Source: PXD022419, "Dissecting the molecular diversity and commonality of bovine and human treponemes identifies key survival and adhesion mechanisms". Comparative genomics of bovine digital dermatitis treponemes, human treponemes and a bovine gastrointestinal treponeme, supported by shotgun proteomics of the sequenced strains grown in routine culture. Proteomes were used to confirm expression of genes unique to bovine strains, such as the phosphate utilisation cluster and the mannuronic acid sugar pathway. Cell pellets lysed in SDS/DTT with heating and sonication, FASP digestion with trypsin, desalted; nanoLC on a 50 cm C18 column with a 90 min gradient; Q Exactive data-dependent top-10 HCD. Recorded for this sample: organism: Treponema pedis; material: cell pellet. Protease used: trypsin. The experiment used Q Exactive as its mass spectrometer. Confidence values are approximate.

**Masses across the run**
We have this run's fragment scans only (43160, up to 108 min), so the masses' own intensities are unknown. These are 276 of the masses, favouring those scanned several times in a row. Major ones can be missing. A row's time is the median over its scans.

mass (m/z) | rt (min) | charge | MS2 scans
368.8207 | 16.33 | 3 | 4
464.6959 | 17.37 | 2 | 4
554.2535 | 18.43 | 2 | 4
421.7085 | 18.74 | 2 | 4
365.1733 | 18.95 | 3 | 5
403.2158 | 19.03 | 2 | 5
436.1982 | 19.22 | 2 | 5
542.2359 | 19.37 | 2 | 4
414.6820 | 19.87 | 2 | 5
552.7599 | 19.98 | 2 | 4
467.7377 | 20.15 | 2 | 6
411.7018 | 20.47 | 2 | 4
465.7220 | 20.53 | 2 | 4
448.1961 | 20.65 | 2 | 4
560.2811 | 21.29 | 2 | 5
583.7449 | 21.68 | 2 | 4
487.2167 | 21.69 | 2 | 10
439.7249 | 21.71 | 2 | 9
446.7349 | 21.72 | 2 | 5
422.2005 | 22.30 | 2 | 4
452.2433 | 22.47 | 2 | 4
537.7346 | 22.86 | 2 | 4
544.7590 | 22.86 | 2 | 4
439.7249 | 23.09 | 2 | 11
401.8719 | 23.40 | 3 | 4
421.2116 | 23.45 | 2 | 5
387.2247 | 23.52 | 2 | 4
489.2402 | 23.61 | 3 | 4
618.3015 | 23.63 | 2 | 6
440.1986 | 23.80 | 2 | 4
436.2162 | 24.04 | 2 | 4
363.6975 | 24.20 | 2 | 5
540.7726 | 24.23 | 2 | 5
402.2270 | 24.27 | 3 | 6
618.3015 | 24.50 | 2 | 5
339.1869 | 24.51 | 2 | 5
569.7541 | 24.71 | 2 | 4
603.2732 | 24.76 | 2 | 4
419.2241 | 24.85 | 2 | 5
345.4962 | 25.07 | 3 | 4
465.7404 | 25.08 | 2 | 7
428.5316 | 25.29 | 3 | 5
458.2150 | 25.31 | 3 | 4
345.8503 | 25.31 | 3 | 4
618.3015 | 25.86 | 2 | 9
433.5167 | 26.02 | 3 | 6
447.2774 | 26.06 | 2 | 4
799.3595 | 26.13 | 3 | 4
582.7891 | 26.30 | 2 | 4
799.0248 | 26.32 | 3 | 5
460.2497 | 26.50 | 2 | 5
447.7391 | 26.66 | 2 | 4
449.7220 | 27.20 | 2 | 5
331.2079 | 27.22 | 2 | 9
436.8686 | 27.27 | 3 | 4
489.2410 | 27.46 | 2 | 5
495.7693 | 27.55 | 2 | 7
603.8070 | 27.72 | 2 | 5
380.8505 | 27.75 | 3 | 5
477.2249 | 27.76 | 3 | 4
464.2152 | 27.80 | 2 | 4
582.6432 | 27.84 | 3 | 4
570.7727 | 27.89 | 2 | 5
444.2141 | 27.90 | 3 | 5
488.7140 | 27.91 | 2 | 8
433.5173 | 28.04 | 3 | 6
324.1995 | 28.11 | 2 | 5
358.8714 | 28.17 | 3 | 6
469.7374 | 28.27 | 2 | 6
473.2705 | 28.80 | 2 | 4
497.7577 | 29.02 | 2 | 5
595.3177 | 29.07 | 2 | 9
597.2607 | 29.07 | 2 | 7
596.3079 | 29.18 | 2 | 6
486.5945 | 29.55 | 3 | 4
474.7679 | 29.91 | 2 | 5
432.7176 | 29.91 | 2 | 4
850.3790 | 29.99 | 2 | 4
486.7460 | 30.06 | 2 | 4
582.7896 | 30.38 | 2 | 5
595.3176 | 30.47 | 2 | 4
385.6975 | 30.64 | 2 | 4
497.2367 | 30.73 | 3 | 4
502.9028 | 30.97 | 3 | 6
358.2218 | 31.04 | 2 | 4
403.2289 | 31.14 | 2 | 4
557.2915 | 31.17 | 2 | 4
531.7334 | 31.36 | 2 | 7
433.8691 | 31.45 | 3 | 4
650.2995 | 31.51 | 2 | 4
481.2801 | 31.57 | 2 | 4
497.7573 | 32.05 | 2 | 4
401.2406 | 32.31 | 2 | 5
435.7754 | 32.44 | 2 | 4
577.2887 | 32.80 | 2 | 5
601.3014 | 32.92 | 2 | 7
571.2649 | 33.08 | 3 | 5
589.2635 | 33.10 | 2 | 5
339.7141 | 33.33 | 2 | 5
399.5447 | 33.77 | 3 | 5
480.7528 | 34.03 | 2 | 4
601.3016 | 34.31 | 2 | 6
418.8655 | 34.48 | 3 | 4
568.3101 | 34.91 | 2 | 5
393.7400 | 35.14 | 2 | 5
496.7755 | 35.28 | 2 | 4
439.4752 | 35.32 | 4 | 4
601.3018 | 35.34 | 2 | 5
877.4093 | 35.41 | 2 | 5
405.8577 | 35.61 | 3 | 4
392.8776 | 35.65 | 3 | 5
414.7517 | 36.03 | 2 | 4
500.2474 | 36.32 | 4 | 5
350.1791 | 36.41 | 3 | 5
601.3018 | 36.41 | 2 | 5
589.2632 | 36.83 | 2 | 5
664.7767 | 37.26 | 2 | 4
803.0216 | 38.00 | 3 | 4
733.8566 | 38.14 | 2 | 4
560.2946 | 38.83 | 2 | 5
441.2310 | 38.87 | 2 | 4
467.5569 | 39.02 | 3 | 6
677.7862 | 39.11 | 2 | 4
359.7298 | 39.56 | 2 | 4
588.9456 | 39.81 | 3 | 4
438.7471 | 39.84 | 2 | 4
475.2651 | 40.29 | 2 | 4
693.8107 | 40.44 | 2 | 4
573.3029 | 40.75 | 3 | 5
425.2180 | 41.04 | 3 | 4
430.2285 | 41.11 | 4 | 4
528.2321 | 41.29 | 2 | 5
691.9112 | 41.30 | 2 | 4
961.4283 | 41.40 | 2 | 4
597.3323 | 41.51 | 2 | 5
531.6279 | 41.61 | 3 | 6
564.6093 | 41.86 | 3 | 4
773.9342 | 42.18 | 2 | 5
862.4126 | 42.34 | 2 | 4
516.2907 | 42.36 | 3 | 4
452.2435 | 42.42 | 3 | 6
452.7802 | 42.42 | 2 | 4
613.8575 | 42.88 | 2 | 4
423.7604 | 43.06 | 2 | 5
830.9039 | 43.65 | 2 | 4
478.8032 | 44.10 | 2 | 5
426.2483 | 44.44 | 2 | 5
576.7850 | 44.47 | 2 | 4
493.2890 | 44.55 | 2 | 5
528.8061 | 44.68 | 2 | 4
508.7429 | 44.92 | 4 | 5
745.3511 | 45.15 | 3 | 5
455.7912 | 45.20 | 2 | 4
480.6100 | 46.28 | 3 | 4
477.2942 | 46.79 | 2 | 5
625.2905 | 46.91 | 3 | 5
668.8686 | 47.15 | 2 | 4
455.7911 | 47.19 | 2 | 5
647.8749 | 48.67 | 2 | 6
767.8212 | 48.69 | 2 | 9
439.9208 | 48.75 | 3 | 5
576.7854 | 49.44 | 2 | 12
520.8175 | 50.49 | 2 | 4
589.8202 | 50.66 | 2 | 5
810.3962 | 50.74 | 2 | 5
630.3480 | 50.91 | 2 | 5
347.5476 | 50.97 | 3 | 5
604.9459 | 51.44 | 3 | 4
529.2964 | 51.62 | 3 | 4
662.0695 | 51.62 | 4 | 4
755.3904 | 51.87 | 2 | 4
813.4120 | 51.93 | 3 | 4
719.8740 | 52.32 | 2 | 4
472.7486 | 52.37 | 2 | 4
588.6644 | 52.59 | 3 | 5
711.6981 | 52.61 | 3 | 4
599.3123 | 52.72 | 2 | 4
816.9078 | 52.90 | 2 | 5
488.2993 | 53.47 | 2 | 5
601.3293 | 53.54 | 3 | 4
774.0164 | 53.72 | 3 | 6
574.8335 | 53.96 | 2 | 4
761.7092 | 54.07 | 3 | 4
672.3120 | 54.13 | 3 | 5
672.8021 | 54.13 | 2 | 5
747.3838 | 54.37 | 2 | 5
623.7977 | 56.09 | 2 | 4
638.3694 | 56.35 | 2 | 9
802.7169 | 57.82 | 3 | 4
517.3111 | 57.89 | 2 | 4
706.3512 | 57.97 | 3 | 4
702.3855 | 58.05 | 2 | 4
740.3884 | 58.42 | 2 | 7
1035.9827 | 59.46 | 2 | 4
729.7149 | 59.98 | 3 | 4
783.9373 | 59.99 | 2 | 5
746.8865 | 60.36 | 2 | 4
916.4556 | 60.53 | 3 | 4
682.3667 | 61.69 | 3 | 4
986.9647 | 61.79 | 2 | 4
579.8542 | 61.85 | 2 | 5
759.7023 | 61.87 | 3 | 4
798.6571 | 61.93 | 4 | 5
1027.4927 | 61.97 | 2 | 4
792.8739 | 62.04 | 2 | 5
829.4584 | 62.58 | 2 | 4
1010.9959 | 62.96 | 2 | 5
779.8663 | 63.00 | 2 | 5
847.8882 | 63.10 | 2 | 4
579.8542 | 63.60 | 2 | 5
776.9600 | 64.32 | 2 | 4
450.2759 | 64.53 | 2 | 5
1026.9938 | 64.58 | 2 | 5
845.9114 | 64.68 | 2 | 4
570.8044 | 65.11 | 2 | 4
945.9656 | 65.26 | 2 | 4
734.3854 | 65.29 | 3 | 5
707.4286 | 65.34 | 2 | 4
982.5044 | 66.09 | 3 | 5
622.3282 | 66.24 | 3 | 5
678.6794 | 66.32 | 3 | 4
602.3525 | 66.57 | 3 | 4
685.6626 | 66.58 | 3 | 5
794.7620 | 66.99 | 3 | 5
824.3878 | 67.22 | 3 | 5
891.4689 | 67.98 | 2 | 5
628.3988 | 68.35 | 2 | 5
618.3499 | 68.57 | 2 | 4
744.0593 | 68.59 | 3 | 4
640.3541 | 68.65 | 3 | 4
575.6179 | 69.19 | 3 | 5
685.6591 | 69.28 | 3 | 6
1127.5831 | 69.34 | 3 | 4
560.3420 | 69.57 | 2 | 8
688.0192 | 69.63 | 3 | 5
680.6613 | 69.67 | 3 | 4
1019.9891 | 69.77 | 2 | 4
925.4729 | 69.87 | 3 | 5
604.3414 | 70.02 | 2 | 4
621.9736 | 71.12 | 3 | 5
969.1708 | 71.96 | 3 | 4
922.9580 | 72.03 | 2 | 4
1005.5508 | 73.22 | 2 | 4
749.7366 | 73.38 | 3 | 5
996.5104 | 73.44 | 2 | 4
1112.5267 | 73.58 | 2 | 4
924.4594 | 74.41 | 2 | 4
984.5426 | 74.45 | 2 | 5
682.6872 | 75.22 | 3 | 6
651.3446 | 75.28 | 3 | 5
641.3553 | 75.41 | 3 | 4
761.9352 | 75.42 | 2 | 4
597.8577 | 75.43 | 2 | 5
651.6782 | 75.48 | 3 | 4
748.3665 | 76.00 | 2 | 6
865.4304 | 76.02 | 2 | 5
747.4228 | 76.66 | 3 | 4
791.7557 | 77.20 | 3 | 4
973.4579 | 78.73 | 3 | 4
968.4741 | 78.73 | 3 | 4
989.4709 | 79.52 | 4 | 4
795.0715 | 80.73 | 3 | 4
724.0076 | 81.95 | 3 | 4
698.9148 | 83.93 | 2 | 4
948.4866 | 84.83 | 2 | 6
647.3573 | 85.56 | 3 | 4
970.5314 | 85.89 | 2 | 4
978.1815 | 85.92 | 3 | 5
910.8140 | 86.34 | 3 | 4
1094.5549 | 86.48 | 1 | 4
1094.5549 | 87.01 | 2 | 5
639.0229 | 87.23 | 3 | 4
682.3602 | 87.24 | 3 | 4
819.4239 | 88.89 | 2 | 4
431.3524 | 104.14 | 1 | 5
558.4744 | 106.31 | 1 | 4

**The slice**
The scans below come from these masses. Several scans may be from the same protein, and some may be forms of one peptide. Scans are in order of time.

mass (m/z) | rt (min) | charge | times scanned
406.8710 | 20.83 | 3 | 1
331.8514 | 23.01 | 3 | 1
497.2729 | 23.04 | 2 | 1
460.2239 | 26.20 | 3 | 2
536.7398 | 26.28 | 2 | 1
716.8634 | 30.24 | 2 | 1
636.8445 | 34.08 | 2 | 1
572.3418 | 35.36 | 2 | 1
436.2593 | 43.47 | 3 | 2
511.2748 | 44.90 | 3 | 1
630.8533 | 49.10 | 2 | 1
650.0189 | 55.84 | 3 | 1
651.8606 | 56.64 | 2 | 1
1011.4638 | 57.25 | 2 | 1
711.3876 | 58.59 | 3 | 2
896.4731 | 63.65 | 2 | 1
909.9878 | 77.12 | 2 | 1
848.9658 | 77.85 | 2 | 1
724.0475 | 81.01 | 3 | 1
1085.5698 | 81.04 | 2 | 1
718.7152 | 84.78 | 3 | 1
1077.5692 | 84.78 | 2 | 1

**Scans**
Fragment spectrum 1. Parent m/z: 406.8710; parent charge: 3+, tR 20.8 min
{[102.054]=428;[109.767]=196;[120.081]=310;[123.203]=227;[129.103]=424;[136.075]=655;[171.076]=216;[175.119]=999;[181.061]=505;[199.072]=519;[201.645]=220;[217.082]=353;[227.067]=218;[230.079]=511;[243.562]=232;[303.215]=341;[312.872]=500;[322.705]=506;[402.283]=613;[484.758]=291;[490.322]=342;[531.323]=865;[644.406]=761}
Putative peptide: EDTDNLEVKR [99%]
From: Serine--tRNA ligase (serS, S6A8Q3, Treponema pedis)
Peak identities: 102.054 = a1+, 175.119 = y1+, 201.645 = y3++, 217.082 = a2+, 227.067 = b2-H2O+, 230.079 = internal DN, 303.215 = y2+, 322.705 = y5++, 402.283 = y3+, 531.323 = y4+, 644.406 = y5+

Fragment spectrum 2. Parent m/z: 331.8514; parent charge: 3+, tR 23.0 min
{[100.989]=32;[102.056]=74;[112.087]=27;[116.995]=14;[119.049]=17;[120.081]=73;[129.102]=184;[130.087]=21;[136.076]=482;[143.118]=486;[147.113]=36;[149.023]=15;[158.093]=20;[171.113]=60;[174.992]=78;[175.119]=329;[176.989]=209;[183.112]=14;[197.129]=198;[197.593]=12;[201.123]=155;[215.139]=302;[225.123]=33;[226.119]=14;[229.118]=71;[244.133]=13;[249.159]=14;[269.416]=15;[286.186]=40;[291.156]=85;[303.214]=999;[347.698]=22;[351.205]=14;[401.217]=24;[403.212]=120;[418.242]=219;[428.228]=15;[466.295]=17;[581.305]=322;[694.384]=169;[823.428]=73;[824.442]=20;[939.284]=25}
Putative peptide: AVELYDKR [99%]
From: Serine--tRNA ligase (serS, S6A8Q3, Treponema pedis)
Peak identities: 102.056 = immonium E, 112.087 = immonium R-NH3, 136.076 = immonium Y, 143.118 = a2+, 158.093 = y1-NH3+, 171.113 = b2+, 175.119 = y1+, 201.123 = internal VE-CO, 229.118 = internal VE, 286.186 = y2-NH3+, 291.156 = y4++, 303.214 = y2+, 347.698 = y5++, 401.217 = y3-NH3+, 403.212 = y6-H2O++, 418.242 = y3+, 581.305 = y4+, 694.384 = y5+, 823.428 = y6+

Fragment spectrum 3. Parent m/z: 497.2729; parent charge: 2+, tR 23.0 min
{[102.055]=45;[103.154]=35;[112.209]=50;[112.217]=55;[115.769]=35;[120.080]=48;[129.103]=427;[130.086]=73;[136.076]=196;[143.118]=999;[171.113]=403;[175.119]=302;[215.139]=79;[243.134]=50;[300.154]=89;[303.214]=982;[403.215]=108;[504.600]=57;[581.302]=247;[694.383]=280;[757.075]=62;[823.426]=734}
The same neutral mass as scan 2, at another charge and at about the same time. Recurring here: scan 2's b2+, y1+, y2+, y4+, y5+ and y6+.
Putative peptide: AVELYDKR [99%]
From: Serine--tRNA ligase (serS, S6A8Q3, Treponema pedis)
Peak identities: 102.055 = immonium E, 136.076 = immonium Y, 143.118 = a2+, 171.113 = b2+, 175.119 = y1+, 215.139 = internal EL-CO, 243.134 = internal EL, 300.154 = b3+, 303.214 = y2+, 403.215 = y6-H2O++, 581.302 = y4+, 694.383 = y5+, 823.426 = y6+

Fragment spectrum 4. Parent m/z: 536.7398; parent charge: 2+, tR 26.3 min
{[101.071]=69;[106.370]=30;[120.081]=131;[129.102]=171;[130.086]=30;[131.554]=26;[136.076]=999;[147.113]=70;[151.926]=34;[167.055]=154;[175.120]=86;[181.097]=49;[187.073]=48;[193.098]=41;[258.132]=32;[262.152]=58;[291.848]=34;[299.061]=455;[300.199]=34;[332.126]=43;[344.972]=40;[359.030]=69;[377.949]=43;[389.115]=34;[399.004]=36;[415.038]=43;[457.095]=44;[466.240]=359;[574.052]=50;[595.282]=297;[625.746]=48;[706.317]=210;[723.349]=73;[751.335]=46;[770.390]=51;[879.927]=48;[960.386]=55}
Putative peptide: EGYQEGFSR [99%]
From: Flagellar assembly protein FliH (fliH, S6A8X3, Treponema pedis)
Peak identities: 101.071 = immonium Q, 120.081 = immonium F, 136.076 = immonium Y, 175.120 = y1+, 187.073 = b2+, 262.152 = y2+, 332.126 = b3-H2O+, 466.240 = y4+, 595.282 = y5+, 706.317 = y6-NH3+, 723.349 = y6+

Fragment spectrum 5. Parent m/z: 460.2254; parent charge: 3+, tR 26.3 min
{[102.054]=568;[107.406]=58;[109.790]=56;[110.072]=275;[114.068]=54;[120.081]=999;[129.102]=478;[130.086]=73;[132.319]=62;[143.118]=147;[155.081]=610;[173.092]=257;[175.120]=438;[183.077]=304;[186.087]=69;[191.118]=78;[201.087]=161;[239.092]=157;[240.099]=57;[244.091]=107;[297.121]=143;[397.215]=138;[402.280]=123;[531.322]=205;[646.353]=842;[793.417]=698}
Putative peptide: EAENAAFDEVKR [99%]
From: Flagellar assembly protein FliH (fliH, S6A8X3, Treponema pedis)
Peak identities: 102.054 = a1+, 120.081 = immonium F, 173.092 = a2+, 175.120 = y1+, 183.077 = b2-H2O+, 186.087 = internal NA, 201.087 = b2+, 244.091 = internal EN, 397.215 = y6++, 402.280 = y3+, 531.322 = y4+, 646.353 = y5+, 793.417 = y6+

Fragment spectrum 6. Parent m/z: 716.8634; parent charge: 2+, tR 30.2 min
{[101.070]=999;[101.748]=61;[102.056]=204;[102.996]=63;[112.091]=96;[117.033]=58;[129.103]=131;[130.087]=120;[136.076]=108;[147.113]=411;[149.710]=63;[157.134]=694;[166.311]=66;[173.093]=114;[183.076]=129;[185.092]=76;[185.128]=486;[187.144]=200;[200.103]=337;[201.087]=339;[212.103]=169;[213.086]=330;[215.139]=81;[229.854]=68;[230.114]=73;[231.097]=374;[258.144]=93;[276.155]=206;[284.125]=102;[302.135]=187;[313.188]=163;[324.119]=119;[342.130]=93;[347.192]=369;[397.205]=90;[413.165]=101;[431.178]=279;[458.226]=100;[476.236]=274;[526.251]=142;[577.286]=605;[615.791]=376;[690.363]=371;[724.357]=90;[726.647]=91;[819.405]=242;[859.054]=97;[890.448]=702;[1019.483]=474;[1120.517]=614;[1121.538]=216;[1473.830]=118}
Putative peptide: IAQTEAELTEAEK [99%]
From: Serine--tRNA ligase (serS, S6A8Q3, Treponema pedis)
Peak identities: 101.070 = immonium Q, 102.056 = immonium E, 129.103 = y1-H2O+, 130.087 = y1-NH3+, 147.113 = y1+, 157.134 = a2+, 173.093 = internal EA-CO, 183.076 = internal EA-H2O, 185.128 = b2+, 187.144 = internal LT-CO, 200.103 = internal AQ, 201.087 = internal EA, 212.103 = internal QT-H2O, 213.086 = internal TE-H2O, 215.139 = internal LT, 230.114 = internal QT, 231.097 = internal TE, 258.144 = y2-H2O+, 276.155 = y2+, 284.125 = internal TEA-H2O, 302.135 = internal TEA, 313.188 = b3+, 347.192 = y3+, 397.205 = b4-NH3+, 431.178 = internal TEAE, 458.226 = y4-H2O+, 476.236 = y4+, 526.251 = b5-NH3+, 577.286 = y5+, 615.791 = y11-H2O++, 690.363 = y6+, 819.405 = y7+, 890.448 = y8+, 1019.483 = y9+, 1120.517 = y10+

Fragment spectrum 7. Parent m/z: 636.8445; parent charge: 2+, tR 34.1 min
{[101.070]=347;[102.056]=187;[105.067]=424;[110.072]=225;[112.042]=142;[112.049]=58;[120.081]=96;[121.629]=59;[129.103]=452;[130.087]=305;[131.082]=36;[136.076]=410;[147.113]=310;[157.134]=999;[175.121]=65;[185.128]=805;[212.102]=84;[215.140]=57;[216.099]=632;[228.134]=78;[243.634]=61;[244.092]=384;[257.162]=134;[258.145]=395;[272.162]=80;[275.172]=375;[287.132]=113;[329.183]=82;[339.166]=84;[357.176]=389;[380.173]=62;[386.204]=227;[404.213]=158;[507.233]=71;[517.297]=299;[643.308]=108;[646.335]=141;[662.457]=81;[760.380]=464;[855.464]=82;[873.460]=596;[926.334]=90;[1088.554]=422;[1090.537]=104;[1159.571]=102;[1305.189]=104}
Putative peptide: IASQLNELEQK [99%]
From: Flagellar assembly protein FliH (fliH, S6A8X3, Treponema pedis)
Peak identities: 101.070 = immonium Q, 102.056 = immonium E, 129.103 = y1-H2O+, 130.087 = y1-NH3+, 147.113 = y1+, 157.134 = a2+, 185.128 = b2+, 216.099 = internal SQ, 228.134 = internal LN, 244.092 = internal NE, 257.162 = y2-H2O+, 258.145 = y2-NH3+, 272.162 = b3+, 275.172 = y2+, 287.132 = internal ASQ, 329.183 = internal SQL, 339.166 = internal LNE-H2O, 357.176 = internal LNE, 386.204 = y3-H2O+, 404.213 = y3+, 517.297 = y4+, 646.335 = y5+, 760.380 = y6+, 855.464 = y7-H2O+, 873.460 = y7+, 1088.554 = y9+

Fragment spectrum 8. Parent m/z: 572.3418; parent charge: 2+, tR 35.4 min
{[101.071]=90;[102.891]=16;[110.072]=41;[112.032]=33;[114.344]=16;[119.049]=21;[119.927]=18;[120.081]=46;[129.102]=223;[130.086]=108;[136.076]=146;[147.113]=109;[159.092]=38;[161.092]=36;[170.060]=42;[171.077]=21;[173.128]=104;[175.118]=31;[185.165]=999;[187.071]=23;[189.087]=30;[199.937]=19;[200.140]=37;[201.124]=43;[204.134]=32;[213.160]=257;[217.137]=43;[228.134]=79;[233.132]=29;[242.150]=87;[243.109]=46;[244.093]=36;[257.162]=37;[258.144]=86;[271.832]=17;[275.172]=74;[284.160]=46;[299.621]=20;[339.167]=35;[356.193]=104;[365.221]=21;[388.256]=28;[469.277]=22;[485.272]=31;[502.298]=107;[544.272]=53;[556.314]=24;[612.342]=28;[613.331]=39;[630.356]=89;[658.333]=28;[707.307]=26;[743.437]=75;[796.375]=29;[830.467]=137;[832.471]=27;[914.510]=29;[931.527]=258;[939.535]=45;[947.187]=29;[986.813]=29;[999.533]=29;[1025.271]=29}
Putative peptide: LVTSLQNLQK [99%]
From: Serine--tRNA ligase (serS, S6A8Q3, Treponema pedis)
Peak identities: 101.071 = immonium Q, 129.102 = y1-H2O+, 130.086 = y1-NH3+, 147.113 = y1+, 161.092 = internal TS-CO, 171.077 = internal TS-H2O, 173.128 = internal VT-CO, 185.165 = a2+, 189.087 = internal TS, 200.140 = internal NL-CO, 201.124 = internal VT, 213.160 = b2+, 228.134 = internal NL, 242.150 = internal LQ, 243.109 = internal QN, 257.162 = y2-H2O+, 258.144 = y2-NH3+, 275.172 = y2+, 356.193 = internal LQN, 388.256 = y3+, 469.277 = internal LQNL, 485.272 = y4-NH3+, 502.298 = y4+, 613.331 = y5-NH3+, 630.356 = y5+, 743.437 = y6+, 830.467 = y7+, 914.510 = y8-NH3+, 931.527 = y8+

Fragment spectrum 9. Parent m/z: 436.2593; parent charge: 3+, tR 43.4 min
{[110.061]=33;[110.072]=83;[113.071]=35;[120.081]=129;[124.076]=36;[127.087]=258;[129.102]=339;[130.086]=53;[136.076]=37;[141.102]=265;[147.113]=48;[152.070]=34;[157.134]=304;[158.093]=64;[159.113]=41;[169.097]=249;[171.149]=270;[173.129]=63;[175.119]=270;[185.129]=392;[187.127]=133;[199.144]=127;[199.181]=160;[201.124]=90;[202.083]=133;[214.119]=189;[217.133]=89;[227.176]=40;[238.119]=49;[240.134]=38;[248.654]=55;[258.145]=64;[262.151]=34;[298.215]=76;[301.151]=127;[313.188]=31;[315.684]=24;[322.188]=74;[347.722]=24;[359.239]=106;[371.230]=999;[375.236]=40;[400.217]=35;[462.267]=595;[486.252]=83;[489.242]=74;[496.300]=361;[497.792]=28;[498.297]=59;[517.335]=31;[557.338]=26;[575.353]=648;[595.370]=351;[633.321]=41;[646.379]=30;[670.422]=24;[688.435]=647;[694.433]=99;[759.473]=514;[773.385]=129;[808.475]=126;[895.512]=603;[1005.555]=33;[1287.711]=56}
Putative peptide: NVVVSNVVHALR [99%]
From: Flagellar assembly protein FliH (fliH, S6A8X3, Treponema pedis)
Peak identities: 110.072 = immonium H, 158.093 = y1-NH3+, 175.119 = y1+, 214.119 = b2+, 248.654 = y4++, 301.151 = internal VSN, 313.188 = b3+, 322.188 = internal HAL, 347.722 = y6++, 359.239 = y3+, 400.217 = internal VVSN, 496.300 = y4+, 497.792 = y9++, 595.370 = y5+, 694.433 = y6+, 808.475 = y7+, 895.512 = y8+
Probable co-eluting peptide: LAIISLSR/2 at m/z 436.78, with 185.129 = b2+, 262.151 = y2+, 298.215 = b3+, 375.236 = y3+, 462.267 = y4+, 575.353 = y5+, 688.435 = y6+, 759.473 = y7+

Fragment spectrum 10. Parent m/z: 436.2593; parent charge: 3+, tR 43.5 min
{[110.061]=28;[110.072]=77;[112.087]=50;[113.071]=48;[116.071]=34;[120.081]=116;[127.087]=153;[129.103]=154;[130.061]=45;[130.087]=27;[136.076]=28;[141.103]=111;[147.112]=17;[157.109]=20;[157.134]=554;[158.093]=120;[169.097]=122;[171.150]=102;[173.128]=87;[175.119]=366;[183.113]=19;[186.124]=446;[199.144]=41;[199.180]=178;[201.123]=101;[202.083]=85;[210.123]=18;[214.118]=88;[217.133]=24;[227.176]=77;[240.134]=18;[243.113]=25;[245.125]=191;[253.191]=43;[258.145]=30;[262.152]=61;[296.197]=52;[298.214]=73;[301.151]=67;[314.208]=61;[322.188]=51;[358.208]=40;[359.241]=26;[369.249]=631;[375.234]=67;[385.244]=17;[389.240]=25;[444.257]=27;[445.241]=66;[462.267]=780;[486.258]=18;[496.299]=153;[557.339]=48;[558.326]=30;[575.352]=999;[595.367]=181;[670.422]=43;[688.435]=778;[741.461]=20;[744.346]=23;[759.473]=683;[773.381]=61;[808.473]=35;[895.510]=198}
The same precursor as scan 9 and at about the same time. The peaks in common include that scan's b2+, y1+, y3+, y4+, y5+, y7+ and y8+.
Putative peptide: NVVVSNVVHALR [99%]
From: Flagellar assembly protein FliH (fliH, S6A8X3, Treponema pedis)
Peak identities: 110.072 = immonium H, 112.087 = immonium R-NH3, 157.109 = y1-H2O+, 158.093 = y1-NH3+, 175.119 = y1+, 186.124 = a2+, 214.118 = b2+, 359.241 = y3+, 496.299 = y4+, 595.367 = y5+, 808.473 = y7+, 895.510 = y8+
Probable co-eluting peptide: LAIISLSR/2 at m/z 436.78, with 262.152 = y2+, 298.214 = b3+, 375.234 = y3+, 462.267 = y4+, 575.352 = y5+, 688.435 = y6+, 759.473 = y7+

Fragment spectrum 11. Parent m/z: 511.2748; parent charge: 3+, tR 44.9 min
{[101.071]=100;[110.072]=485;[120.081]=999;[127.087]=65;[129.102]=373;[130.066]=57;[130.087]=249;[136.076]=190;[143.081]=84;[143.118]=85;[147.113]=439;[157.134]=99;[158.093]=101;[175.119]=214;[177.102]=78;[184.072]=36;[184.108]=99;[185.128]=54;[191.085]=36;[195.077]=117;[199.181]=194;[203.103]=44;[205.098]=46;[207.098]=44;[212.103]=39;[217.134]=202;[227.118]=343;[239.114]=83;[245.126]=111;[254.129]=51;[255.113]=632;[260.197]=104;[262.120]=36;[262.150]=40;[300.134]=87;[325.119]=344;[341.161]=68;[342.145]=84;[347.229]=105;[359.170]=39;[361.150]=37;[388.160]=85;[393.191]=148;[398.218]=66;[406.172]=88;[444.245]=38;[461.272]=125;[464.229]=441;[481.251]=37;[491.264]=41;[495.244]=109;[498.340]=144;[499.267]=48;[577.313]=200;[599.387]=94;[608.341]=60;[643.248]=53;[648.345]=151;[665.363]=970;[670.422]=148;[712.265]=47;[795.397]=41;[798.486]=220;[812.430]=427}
Putative peptide: FLHTLNGTAIAMSR [99%]
From: Serine--tRNA ligase (serS, S6A8Q3, Treponema pedis)
Peak identities: 110.072 = immonium H, 120.081 = immonium F, 158.093 = y1-NH3+, 175.119 = y1+, 245.126 = y2-NH3+, 262.150 = y2+, 393.191 = y3+, 398.218 = b3+, 464.229 = y4+, 481.251 = b4-H2O+, 499.267 = b4+, 577.313 = y5+, 648.345 = y6+
Probable co-eluting peptide: NPFGFNSLK/2 at m/z 512.27, with 147.113 = y1+, 212.103 = b2+, 260.197 = y2+, 347.229 = y3+, 359.170 = b3+, 461.272 = y4+, 608.341 = y5+, 665.363 = y6+, 812.430 = y7+

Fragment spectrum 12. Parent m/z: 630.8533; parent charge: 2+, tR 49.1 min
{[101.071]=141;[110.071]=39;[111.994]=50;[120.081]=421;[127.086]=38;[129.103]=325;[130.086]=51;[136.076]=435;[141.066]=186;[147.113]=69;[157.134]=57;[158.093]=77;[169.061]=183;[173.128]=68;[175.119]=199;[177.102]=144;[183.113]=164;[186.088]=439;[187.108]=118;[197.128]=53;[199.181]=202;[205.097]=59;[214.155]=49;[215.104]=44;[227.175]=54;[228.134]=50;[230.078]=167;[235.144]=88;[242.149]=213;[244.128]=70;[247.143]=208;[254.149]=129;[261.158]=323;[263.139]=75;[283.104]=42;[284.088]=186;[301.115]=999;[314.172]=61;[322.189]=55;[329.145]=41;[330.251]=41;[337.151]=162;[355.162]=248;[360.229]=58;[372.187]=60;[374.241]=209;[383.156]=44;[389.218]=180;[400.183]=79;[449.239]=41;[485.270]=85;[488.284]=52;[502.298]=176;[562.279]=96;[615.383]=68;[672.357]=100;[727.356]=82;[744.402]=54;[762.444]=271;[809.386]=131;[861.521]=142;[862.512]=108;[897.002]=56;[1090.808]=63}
Putative peptide: ANDVVFLQLNK [99%]
From: Flagellar assembly protein FliH (fliH, S6A8X3, Treponema pedis)
Peak identities: 101.071 = immonium Q, 120.081 = immonium F, 129.103 = y1-H2O+, 130.086 = y1-NH3+, 147.113 = y1+, 158.093 = a2+, 169.061 = b2-NH3+, 186.088 = b2+, 187.108 = internal DV-CO, 214.155 = internal LQ-CO, 215.104 = internal DV, 228.134 = internal LN, 230.078 = internal ND, 242.149 = internal LQ, 244.128 = y2-NH3+, 247.143 = internal VF, 261.158 = y2+, 283.104 = b3-H2O+, 284.088 = b3-NH3+, 301.115 = b3+, 314.172 = internal DVV, 329.145 = internal NDV, 360.229 = internal VFL, 372.187 = a4+, 374.241 = y3+, 383.156 = b4-NH3+, 389.218 = internal FLQ, 400.183 = b4+, 485.270 = y4-NH3+, 488.284 = internal VFLQ, 502.298 = y4+, 615.383 = y5+, 762.444 = y6+, 861.521 = y7+

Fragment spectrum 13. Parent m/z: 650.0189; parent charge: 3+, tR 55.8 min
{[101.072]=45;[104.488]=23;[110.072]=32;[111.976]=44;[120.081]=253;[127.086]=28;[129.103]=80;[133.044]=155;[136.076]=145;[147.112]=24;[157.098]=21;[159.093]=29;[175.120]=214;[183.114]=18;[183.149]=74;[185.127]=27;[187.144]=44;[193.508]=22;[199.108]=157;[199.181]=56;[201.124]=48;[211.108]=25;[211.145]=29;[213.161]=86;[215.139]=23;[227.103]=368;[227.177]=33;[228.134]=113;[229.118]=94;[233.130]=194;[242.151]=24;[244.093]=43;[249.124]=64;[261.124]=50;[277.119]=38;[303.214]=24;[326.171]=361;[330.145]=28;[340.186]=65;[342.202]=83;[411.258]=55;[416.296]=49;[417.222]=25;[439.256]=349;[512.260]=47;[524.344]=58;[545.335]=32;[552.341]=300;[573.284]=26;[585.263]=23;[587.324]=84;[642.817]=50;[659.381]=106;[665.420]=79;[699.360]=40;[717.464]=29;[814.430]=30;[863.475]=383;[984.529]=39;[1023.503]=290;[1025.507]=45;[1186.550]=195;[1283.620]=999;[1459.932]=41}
Putative peptide: IPEVLIPYC(cam)GFNEIKR [99%]
From: Serine--tRNA ligase (serS, S6A8Q3, Treponema pedis)
Peak identities: 120.081 = immonium F, 133.044 = immonium C(cam), 136.076 = immonium Y, 175.120 = y1+, 183.149 = a2+, 199.108 = internal PE-CO, 199.181 = internal LI-CO, 201.124 = internal EV-CO, 211.108 = internal EV-H2O, 211.145 = b2+, 213.161 = internal VL, 227.103 = internal PE, 227.177 = internal LI, 229.118 = internal EV, 233.130 = internal PY-CO, 244.093 = internal NE, 261.124 = internal PY, 303.214 = y2+, 326.171 = internal PEV, 340.186 = b3+, 342.202 = internal EVL, 411.258 = a4+, 416.296 = y3+, 439.256 = b4+, 512.260 = y8++, 524.344 = a5+, 545.335 = y4+, 552.341 = b5+, 585.263 = y9-NH3++, 659.381 = y5+, 665.420 = b6+, 863.475 = y7+, 1023.503 = y8+, 1186.550 = y9+, 1283.620 = y10+

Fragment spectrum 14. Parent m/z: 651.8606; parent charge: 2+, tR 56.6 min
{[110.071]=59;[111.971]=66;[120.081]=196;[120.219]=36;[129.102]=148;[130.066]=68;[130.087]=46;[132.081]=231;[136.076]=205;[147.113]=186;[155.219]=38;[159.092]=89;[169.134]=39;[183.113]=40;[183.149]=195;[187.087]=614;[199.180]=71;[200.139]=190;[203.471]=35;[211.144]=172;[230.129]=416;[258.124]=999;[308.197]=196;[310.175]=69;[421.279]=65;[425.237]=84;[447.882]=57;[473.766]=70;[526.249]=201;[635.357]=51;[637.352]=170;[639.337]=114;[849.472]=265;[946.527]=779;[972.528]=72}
Putative peptide: AWVPPIISEYK [99%]
From: N-acetyltransferase domain-containing protein (TPE_2317, S6A4U5, Treponema pedis)
Peak identities: 129.102 = y1-H2O+, 130.087 = y1-NH3+, 136.076 = immonium Y, 147.113 = y1+, 159.092 = immonium W, 183.149 = internal PI-CO, 211.144 = internal PI, 230.129 = a2+, 258.124 = b2+, 308.197 = internal PPI, 310.175 = y2+, 421.279 = internal PPII, 425.237 = y7++, 473.766 = y8++, 526.249 = y4+, 637.352 = internal PPIISE, 639.337 = y5+, 849.472 = y7+, 946.527 = y8+

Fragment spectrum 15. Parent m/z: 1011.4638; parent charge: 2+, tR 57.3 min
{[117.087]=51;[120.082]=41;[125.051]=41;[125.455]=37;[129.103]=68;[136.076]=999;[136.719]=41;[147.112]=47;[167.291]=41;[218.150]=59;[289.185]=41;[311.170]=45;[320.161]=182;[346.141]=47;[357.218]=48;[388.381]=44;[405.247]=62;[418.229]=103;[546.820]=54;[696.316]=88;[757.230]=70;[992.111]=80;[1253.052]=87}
Putative peptide: VGYISQFEC(cam)IEDYEAAK [90%]
From: N-acetyltransferase domain-containing protein (TPE_2317, S6A4U5, Treponema pedis)
Peak identities: 120.082 = immonium F, 129.103 = a2+, 136.076 = immonium Y, 147.112 = y1+, 218.150 = y2+, 289.185 = y3+, 320.161 = b3+, 418.229 = y4+, 696.316 = y6+

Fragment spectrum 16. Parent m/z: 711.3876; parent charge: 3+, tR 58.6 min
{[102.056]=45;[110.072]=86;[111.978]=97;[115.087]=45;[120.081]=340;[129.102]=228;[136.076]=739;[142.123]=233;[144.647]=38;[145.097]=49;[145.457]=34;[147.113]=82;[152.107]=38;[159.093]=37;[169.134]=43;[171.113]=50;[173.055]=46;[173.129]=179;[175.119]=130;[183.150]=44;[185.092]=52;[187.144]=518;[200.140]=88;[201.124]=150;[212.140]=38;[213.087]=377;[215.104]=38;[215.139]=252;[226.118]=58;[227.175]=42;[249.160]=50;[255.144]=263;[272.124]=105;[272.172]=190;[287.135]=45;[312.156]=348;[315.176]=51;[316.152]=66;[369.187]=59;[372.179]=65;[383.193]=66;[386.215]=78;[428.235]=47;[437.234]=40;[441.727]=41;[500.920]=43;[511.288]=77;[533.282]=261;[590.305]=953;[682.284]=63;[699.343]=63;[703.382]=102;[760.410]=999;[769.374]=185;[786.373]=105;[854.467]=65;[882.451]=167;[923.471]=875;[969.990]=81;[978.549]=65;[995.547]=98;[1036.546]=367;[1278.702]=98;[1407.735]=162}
Putative peptide: ITPDVAKEEILYGIGFNPR [99%]
From: Serine--tRNA ligase (serS, S6A8Q3, Treponema pedis)
Peak identities: 102.056 = immonium E, 120.081 = immonium F, 136.076 = immonium Y, 171.113 = internal VA, 175.119 = y1+, 185.092 = internal PD-CO, 187.144 = a2+, 200.140 = internal AK, 213.087 = internal PD, 215.104 = internal DV, 215.139 = b2+, 227.175 = internal IL, 255.144 = y2-NH3+, 272.172 = y2+, 312.156 = internal PDV, 369.187 = y3-NH3+, 372.179 = internal EEI, 383.193 = internal PDVA, 386.215 = y3+, 511.288 = internal PDVAK, 533.282 = y4+, 590.305 = y5+, 703.382 = y6+, 760.410 = y7+, 854.467 = b8+, 923.471 = y8+, 1036.546 = y9+, 1407.735 = y12+

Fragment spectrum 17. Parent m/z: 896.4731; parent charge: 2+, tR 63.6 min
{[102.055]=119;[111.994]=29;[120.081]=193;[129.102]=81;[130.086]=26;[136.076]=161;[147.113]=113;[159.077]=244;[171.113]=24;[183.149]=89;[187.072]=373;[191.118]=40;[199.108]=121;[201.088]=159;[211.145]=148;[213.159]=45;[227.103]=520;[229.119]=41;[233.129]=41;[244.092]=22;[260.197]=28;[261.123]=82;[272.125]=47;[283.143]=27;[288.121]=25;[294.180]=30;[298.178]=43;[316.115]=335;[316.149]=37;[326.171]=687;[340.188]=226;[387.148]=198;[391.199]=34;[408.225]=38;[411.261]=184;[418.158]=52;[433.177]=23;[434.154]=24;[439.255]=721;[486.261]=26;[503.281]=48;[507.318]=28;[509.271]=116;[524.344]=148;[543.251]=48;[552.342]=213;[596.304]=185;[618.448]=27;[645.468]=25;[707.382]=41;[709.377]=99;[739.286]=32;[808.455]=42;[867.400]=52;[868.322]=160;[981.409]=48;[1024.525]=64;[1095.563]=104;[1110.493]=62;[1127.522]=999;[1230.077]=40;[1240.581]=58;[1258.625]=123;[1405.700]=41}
Against scan 13, this peptide measures about 156.10 Da lighter. The peaks in common include scan 13's b2+, b3+, b4+ and b5+. Shifted by that mass: that scan's y2+ to 147.113 (y1+ here), y3+ to 260.197 (y2+ here), y5+ to 503.281 (y4+ here), y7+ to 707.382 (y6+ here), y8+ to 867.400 (y7+ here).
Putative peptide: IPEVLIPYC(cam)GFNEIK [99%]
From: Serine--tRNA ligase (serS, S6A8Q3, Treponema pedis)
Peak identities: 102.055 = immonium E, 120.081 = immonium F, 129.102 = y1-H2O+, 130.086 = y1-NH3+, 136.076 = immonium Y, 147.113 = y1+, 183.149 = a2+, 211.145 = b2+, 260.197 = y2+, 326.171 = internal PEV, 340.188 = b3+, 411.261 = a4+, 439.255 = b4+, 486.261 = y4-NH3+, 503.281 = y4+, 524.344 = a5+, 552.342 = b5+, 707.382 = y6+, 739.286 = internal PYC(cam)GFN, 867.400 = y7+, 1110.493 = y9-NH3+, 1127.522 = y9+

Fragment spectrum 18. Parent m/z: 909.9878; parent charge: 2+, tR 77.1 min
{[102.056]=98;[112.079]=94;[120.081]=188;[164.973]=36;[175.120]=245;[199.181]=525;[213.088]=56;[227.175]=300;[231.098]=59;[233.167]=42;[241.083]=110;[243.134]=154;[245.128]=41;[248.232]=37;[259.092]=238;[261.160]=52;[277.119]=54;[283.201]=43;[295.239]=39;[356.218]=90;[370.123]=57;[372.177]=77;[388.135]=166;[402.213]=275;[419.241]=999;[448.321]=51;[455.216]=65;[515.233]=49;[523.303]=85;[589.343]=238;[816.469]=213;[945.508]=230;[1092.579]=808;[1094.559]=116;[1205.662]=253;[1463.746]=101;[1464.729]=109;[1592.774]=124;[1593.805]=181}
Putative peptide: LIEEEIFENLGIPFR [99%]
From: Serine--tRNA ligase (serS, S6A8Q3, Treponema pedis)
Peak identities: 102.056 = immonium E, 120.081 = immonium F, 175.120 = y1+, 199.181 = a2+, 227.175 = b2+, 231.098 = internal EE-CO, 241.083 = internal EE-H2O, 243.134 = internal IE, 245.128 = internal PF, 259.092 = internal EE, 261.160 = internal IF, 277.119 = internal FE, 356.218 = b3+, 370.123 = internal EEE-H2O, 372.177 = internal IEE, 388.135 = internal EEE, 402.213 = y3-NH3+, 419.241 = y3+, 589.343 = y5+, 816.469 = y7+, 945.508 = y8+, 1092.579 = y9+, 1205.662 = y10+, 1463.746 = y12+, 1592.774 = y13+

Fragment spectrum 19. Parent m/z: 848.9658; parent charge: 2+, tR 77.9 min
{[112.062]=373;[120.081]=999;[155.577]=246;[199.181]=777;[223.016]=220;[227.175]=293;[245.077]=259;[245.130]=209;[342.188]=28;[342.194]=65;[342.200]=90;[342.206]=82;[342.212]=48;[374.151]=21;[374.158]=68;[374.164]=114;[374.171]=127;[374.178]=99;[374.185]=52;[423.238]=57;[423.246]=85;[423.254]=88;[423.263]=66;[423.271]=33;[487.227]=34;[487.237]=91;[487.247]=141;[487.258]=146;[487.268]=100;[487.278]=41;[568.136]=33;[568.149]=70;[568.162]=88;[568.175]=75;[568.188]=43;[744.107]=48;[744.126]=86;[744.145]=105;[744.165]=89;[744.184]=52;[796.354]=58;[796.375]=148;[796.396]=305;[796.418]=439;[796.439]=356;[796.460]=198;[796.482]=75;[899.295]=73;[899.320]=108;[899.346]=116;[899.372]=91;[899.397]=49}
Putative peptide: LLDEFAVLPFELYK [90%]
From: N-acetyltransferase domain-containing protein (TPE_2317, S6A4U5, Treponema pedis)
Peak identities: 120.081 = immonium F, 199.181 = a2+, 227.175 = b2+, 342.200 = b3+, 374.171 = internal PFE, 423.263 = y3+, 487.258 = internal LPFE, 796.418 = y6+

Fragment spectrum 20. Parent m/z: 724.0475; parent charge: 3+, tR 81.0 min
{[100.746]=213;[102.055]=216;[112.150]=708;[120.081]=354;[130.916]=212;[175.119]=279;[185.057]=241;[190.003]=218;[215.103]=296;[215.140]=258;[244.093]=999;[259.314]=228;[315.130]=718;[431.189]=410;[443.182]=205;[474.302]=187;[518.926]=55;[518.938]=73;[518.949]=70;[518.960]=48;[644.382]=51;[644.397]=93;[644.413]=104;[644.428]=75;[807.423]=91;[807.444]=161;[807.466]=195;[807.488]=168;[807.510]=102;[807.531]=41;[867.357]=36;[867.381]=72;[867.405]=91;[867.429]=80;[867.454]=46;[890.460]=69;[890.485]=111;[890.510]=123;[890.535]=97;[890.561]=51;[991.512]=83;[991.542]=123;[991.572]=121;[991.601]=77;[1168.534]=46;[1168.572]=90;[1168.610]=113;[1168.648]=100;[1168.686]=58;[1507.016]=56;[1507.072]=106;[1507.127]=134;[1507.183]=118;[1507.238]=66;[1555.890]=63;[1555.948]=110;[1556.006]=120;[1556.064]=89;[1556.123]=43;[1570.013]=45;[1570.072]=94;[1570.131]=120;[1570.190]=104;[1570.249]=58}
Putative peptide: NEAVFLEQALTM(ox)YGLSVLR [90%]
From: Serine--tRNA ligase (serS, S6A8Q3, Treponema pedis)
Peak identities: 102.055 = immonium E, 120.081 = immonium F, 175.119 = y1+, 244.093 = b2+, 315.130 = b3+, 474.302 = y4+, 644.413 = y6+, 807.466 = y7+, 890.510 = y8-CH4SO+, 1168.648 = y10+

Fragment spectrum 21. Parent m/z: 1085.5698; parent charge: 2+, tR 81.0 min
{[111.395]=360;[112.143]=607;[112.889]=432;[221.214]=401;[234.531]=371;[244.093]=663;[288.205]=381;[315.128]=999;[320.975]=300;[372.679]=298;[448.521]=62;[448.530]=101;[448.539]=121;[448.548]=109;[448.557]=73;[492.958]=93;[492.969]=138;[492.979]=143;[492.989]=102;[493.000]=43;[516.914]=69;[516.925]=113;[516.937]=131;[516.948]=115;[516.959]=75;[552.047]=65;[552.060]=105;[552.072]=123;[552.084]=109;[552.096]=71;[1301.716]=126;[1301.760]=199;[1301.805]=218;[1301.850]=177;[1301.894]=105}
Putative peptide: NEAVFLEQALTM(ox)YGLSVLR [60%]
From: Serine--tRNA ligase (serS, S6A8Q3, Treponema pedis), if the peptide is right
Peak identities: 244.093 = b2+, 288.205 = y2+, 315.128 = b3+

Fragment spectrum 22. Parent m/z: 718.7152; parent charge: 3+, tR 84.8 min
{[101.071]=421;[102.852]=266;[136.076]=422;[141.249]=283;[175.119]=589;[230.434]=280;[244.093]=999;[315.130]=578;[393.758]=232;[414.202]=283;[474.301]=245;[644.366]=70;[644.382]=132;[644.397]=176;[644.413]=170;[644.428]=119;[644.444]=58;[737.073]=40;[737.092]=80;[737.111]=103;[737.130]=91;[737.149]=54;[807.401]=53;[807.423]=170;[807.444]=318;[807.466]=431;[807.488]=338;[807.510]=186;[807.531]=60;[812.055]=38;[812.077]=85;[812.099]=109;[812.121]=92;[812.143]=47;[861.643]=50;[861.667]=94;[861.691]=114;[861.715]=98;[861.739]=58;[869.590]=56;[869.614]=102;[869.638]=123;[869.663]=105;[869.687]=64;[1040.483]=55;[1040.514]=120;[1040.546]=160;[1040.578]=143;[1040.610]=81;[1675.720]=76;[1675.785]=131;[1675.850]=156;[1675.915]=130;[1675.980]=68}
Against scan 20, this peptide measures about 16.00 Da lighter. Shared peaks include scan 20's b2+, b3+, y1+, y4+, y6+ and y7+.
Putative peptide: NEAVFLEQALTMYGLSVLR [90%]
From: Serine--tRNA ligase (serS, S6A8Q3, Treponema pedis)
Peak identities: 101.071 = immonium Q, 136.076 = immonium Y, 175.119 = y1+, 244.093 = b2+, 315.130 = b3+, 414.202 = b4+, 474.301 = y4+, 644.413 = y6+, 807.466 = y7+

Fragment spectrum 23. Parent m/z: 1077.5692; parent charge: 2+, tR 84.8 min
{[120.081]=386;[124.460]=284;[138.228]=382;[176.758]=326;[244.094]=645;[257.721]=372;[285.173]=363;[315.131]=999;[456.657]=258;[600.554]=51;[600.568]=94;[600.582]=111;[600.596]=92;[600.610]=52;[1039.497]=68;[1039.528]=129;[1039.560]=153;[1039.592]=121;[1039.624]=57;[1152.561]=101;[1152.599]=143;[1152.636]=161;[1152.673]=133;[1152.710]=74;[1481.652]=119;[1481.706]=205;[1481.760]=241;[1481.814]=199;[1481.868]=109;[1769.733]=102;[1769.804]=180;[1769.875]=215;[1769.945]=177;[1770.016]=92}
Compared with scan 20, this peptide measures about 16.00 Da lighter. Recurring here: scan 20's b2+ and b3+. Moved by the same mass: scan 20's y10+ to 1152.636.
Putative peptide: NEAVFLEQALTMYGLSVLR [60%]
From: Serine--tRNA ligase (serS, S6A8Q3, Treponema pedis), if the peptide is right
Peak identities: 120.081 = immonium F, 244.094 = b2+, 315.131 = b3+, 1039.560 = y9+, 1152.636 = y10+

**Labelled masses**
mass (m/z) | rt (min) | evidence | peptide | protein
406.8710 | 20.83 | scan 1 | EDTDNLEVKR | serS
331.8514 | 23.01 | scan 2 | AVELYDKR | serS
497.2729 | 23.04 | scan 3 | AVELYDKR | serS
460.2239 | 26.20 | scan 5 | EAENAAFDEVKR | fliH
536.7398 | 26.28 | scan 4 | EGYQEGFSR | fliH
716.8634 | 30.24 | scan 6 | IAQTEAELTEAEK | serS
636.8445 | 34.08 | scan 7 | IASQLNELEQK | fliH
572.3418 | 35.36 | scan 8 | LVTSLQNLQK | serS
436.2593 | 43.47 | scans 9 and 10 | NVVVSNVVHALR | fliH
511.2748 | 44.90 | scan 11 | FLHTLNGTAIAMSR | serS
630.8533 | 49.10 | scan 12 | ANDVVFLQLNK | fliH
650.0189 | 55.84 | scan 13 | IPEVLIPYC(cam)GFNEIKR | serS
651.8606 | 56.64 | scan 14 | AWVPPIISEYK | N-acetyltransferase domain-containing protein (S6A4U5)
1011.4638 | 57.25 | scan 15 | VGYISQFEC(cam)IEDYEAAK | N-acetyltransferase domain-containing protein (S6A4U5)
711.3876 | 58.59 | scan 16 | ITPDVAKEEILYGIGFNPR | serS
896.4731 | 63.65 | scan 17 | IPEVLIPYC(cam)GFNEIK | serS
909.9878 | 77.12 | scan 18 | LIEEEIFENLGIPFR | serS
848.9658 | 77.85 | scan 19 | LLDEFAVLPFELYK | N-acetyltransferase domain-containing protein (S6A4U5)
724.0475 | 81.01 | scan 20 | NEAVFLEQALTM(ox)YGLSVLR | serS
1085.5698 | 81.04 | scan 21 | NEAVFLEQALTM(ox)YGLSVLR (uncertain) | serS, if the peptide is right
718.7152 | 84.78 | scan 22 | NEAVFLEQALTMYGLSVLR | serS
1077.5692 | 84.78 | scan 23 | NEAVFLEQALTMYGLSVLR (uncertain) | serS, if the peptide is right

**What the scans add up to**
- Scans 1, 2, 3, 6, 8, 11, 13, 16, 17, 18, 20 and 22: 10 peptides of Serine--tRNA ligase (serS, S6A8Q3, Treponema pedis). These scans cover residues 30-37, 40-49, 81-93, 115-124, 167-185, 193-211, 303-317, 378-391 and 409-424 of its 424 residues. Scans 21 and 23 may belong here too.
- Scans 4, 5, 7, 9, 10 and 12: 5 peptides of Flagellar assembly protein FliH (fliH, S6A8X3, Treponema pedis). These scans cover residues 15-25, 82-93, 137-145, 208-219 and 282-292 of its 308 residues.
- Scans 14, 15 and 19: 3 peptides of N-acetyltransferase domain-containing protein (TPE_2317, S6A4U5, Treponema pedis). These scans cover residues 14-27, 31-41 and 88-104 of its 377 residues.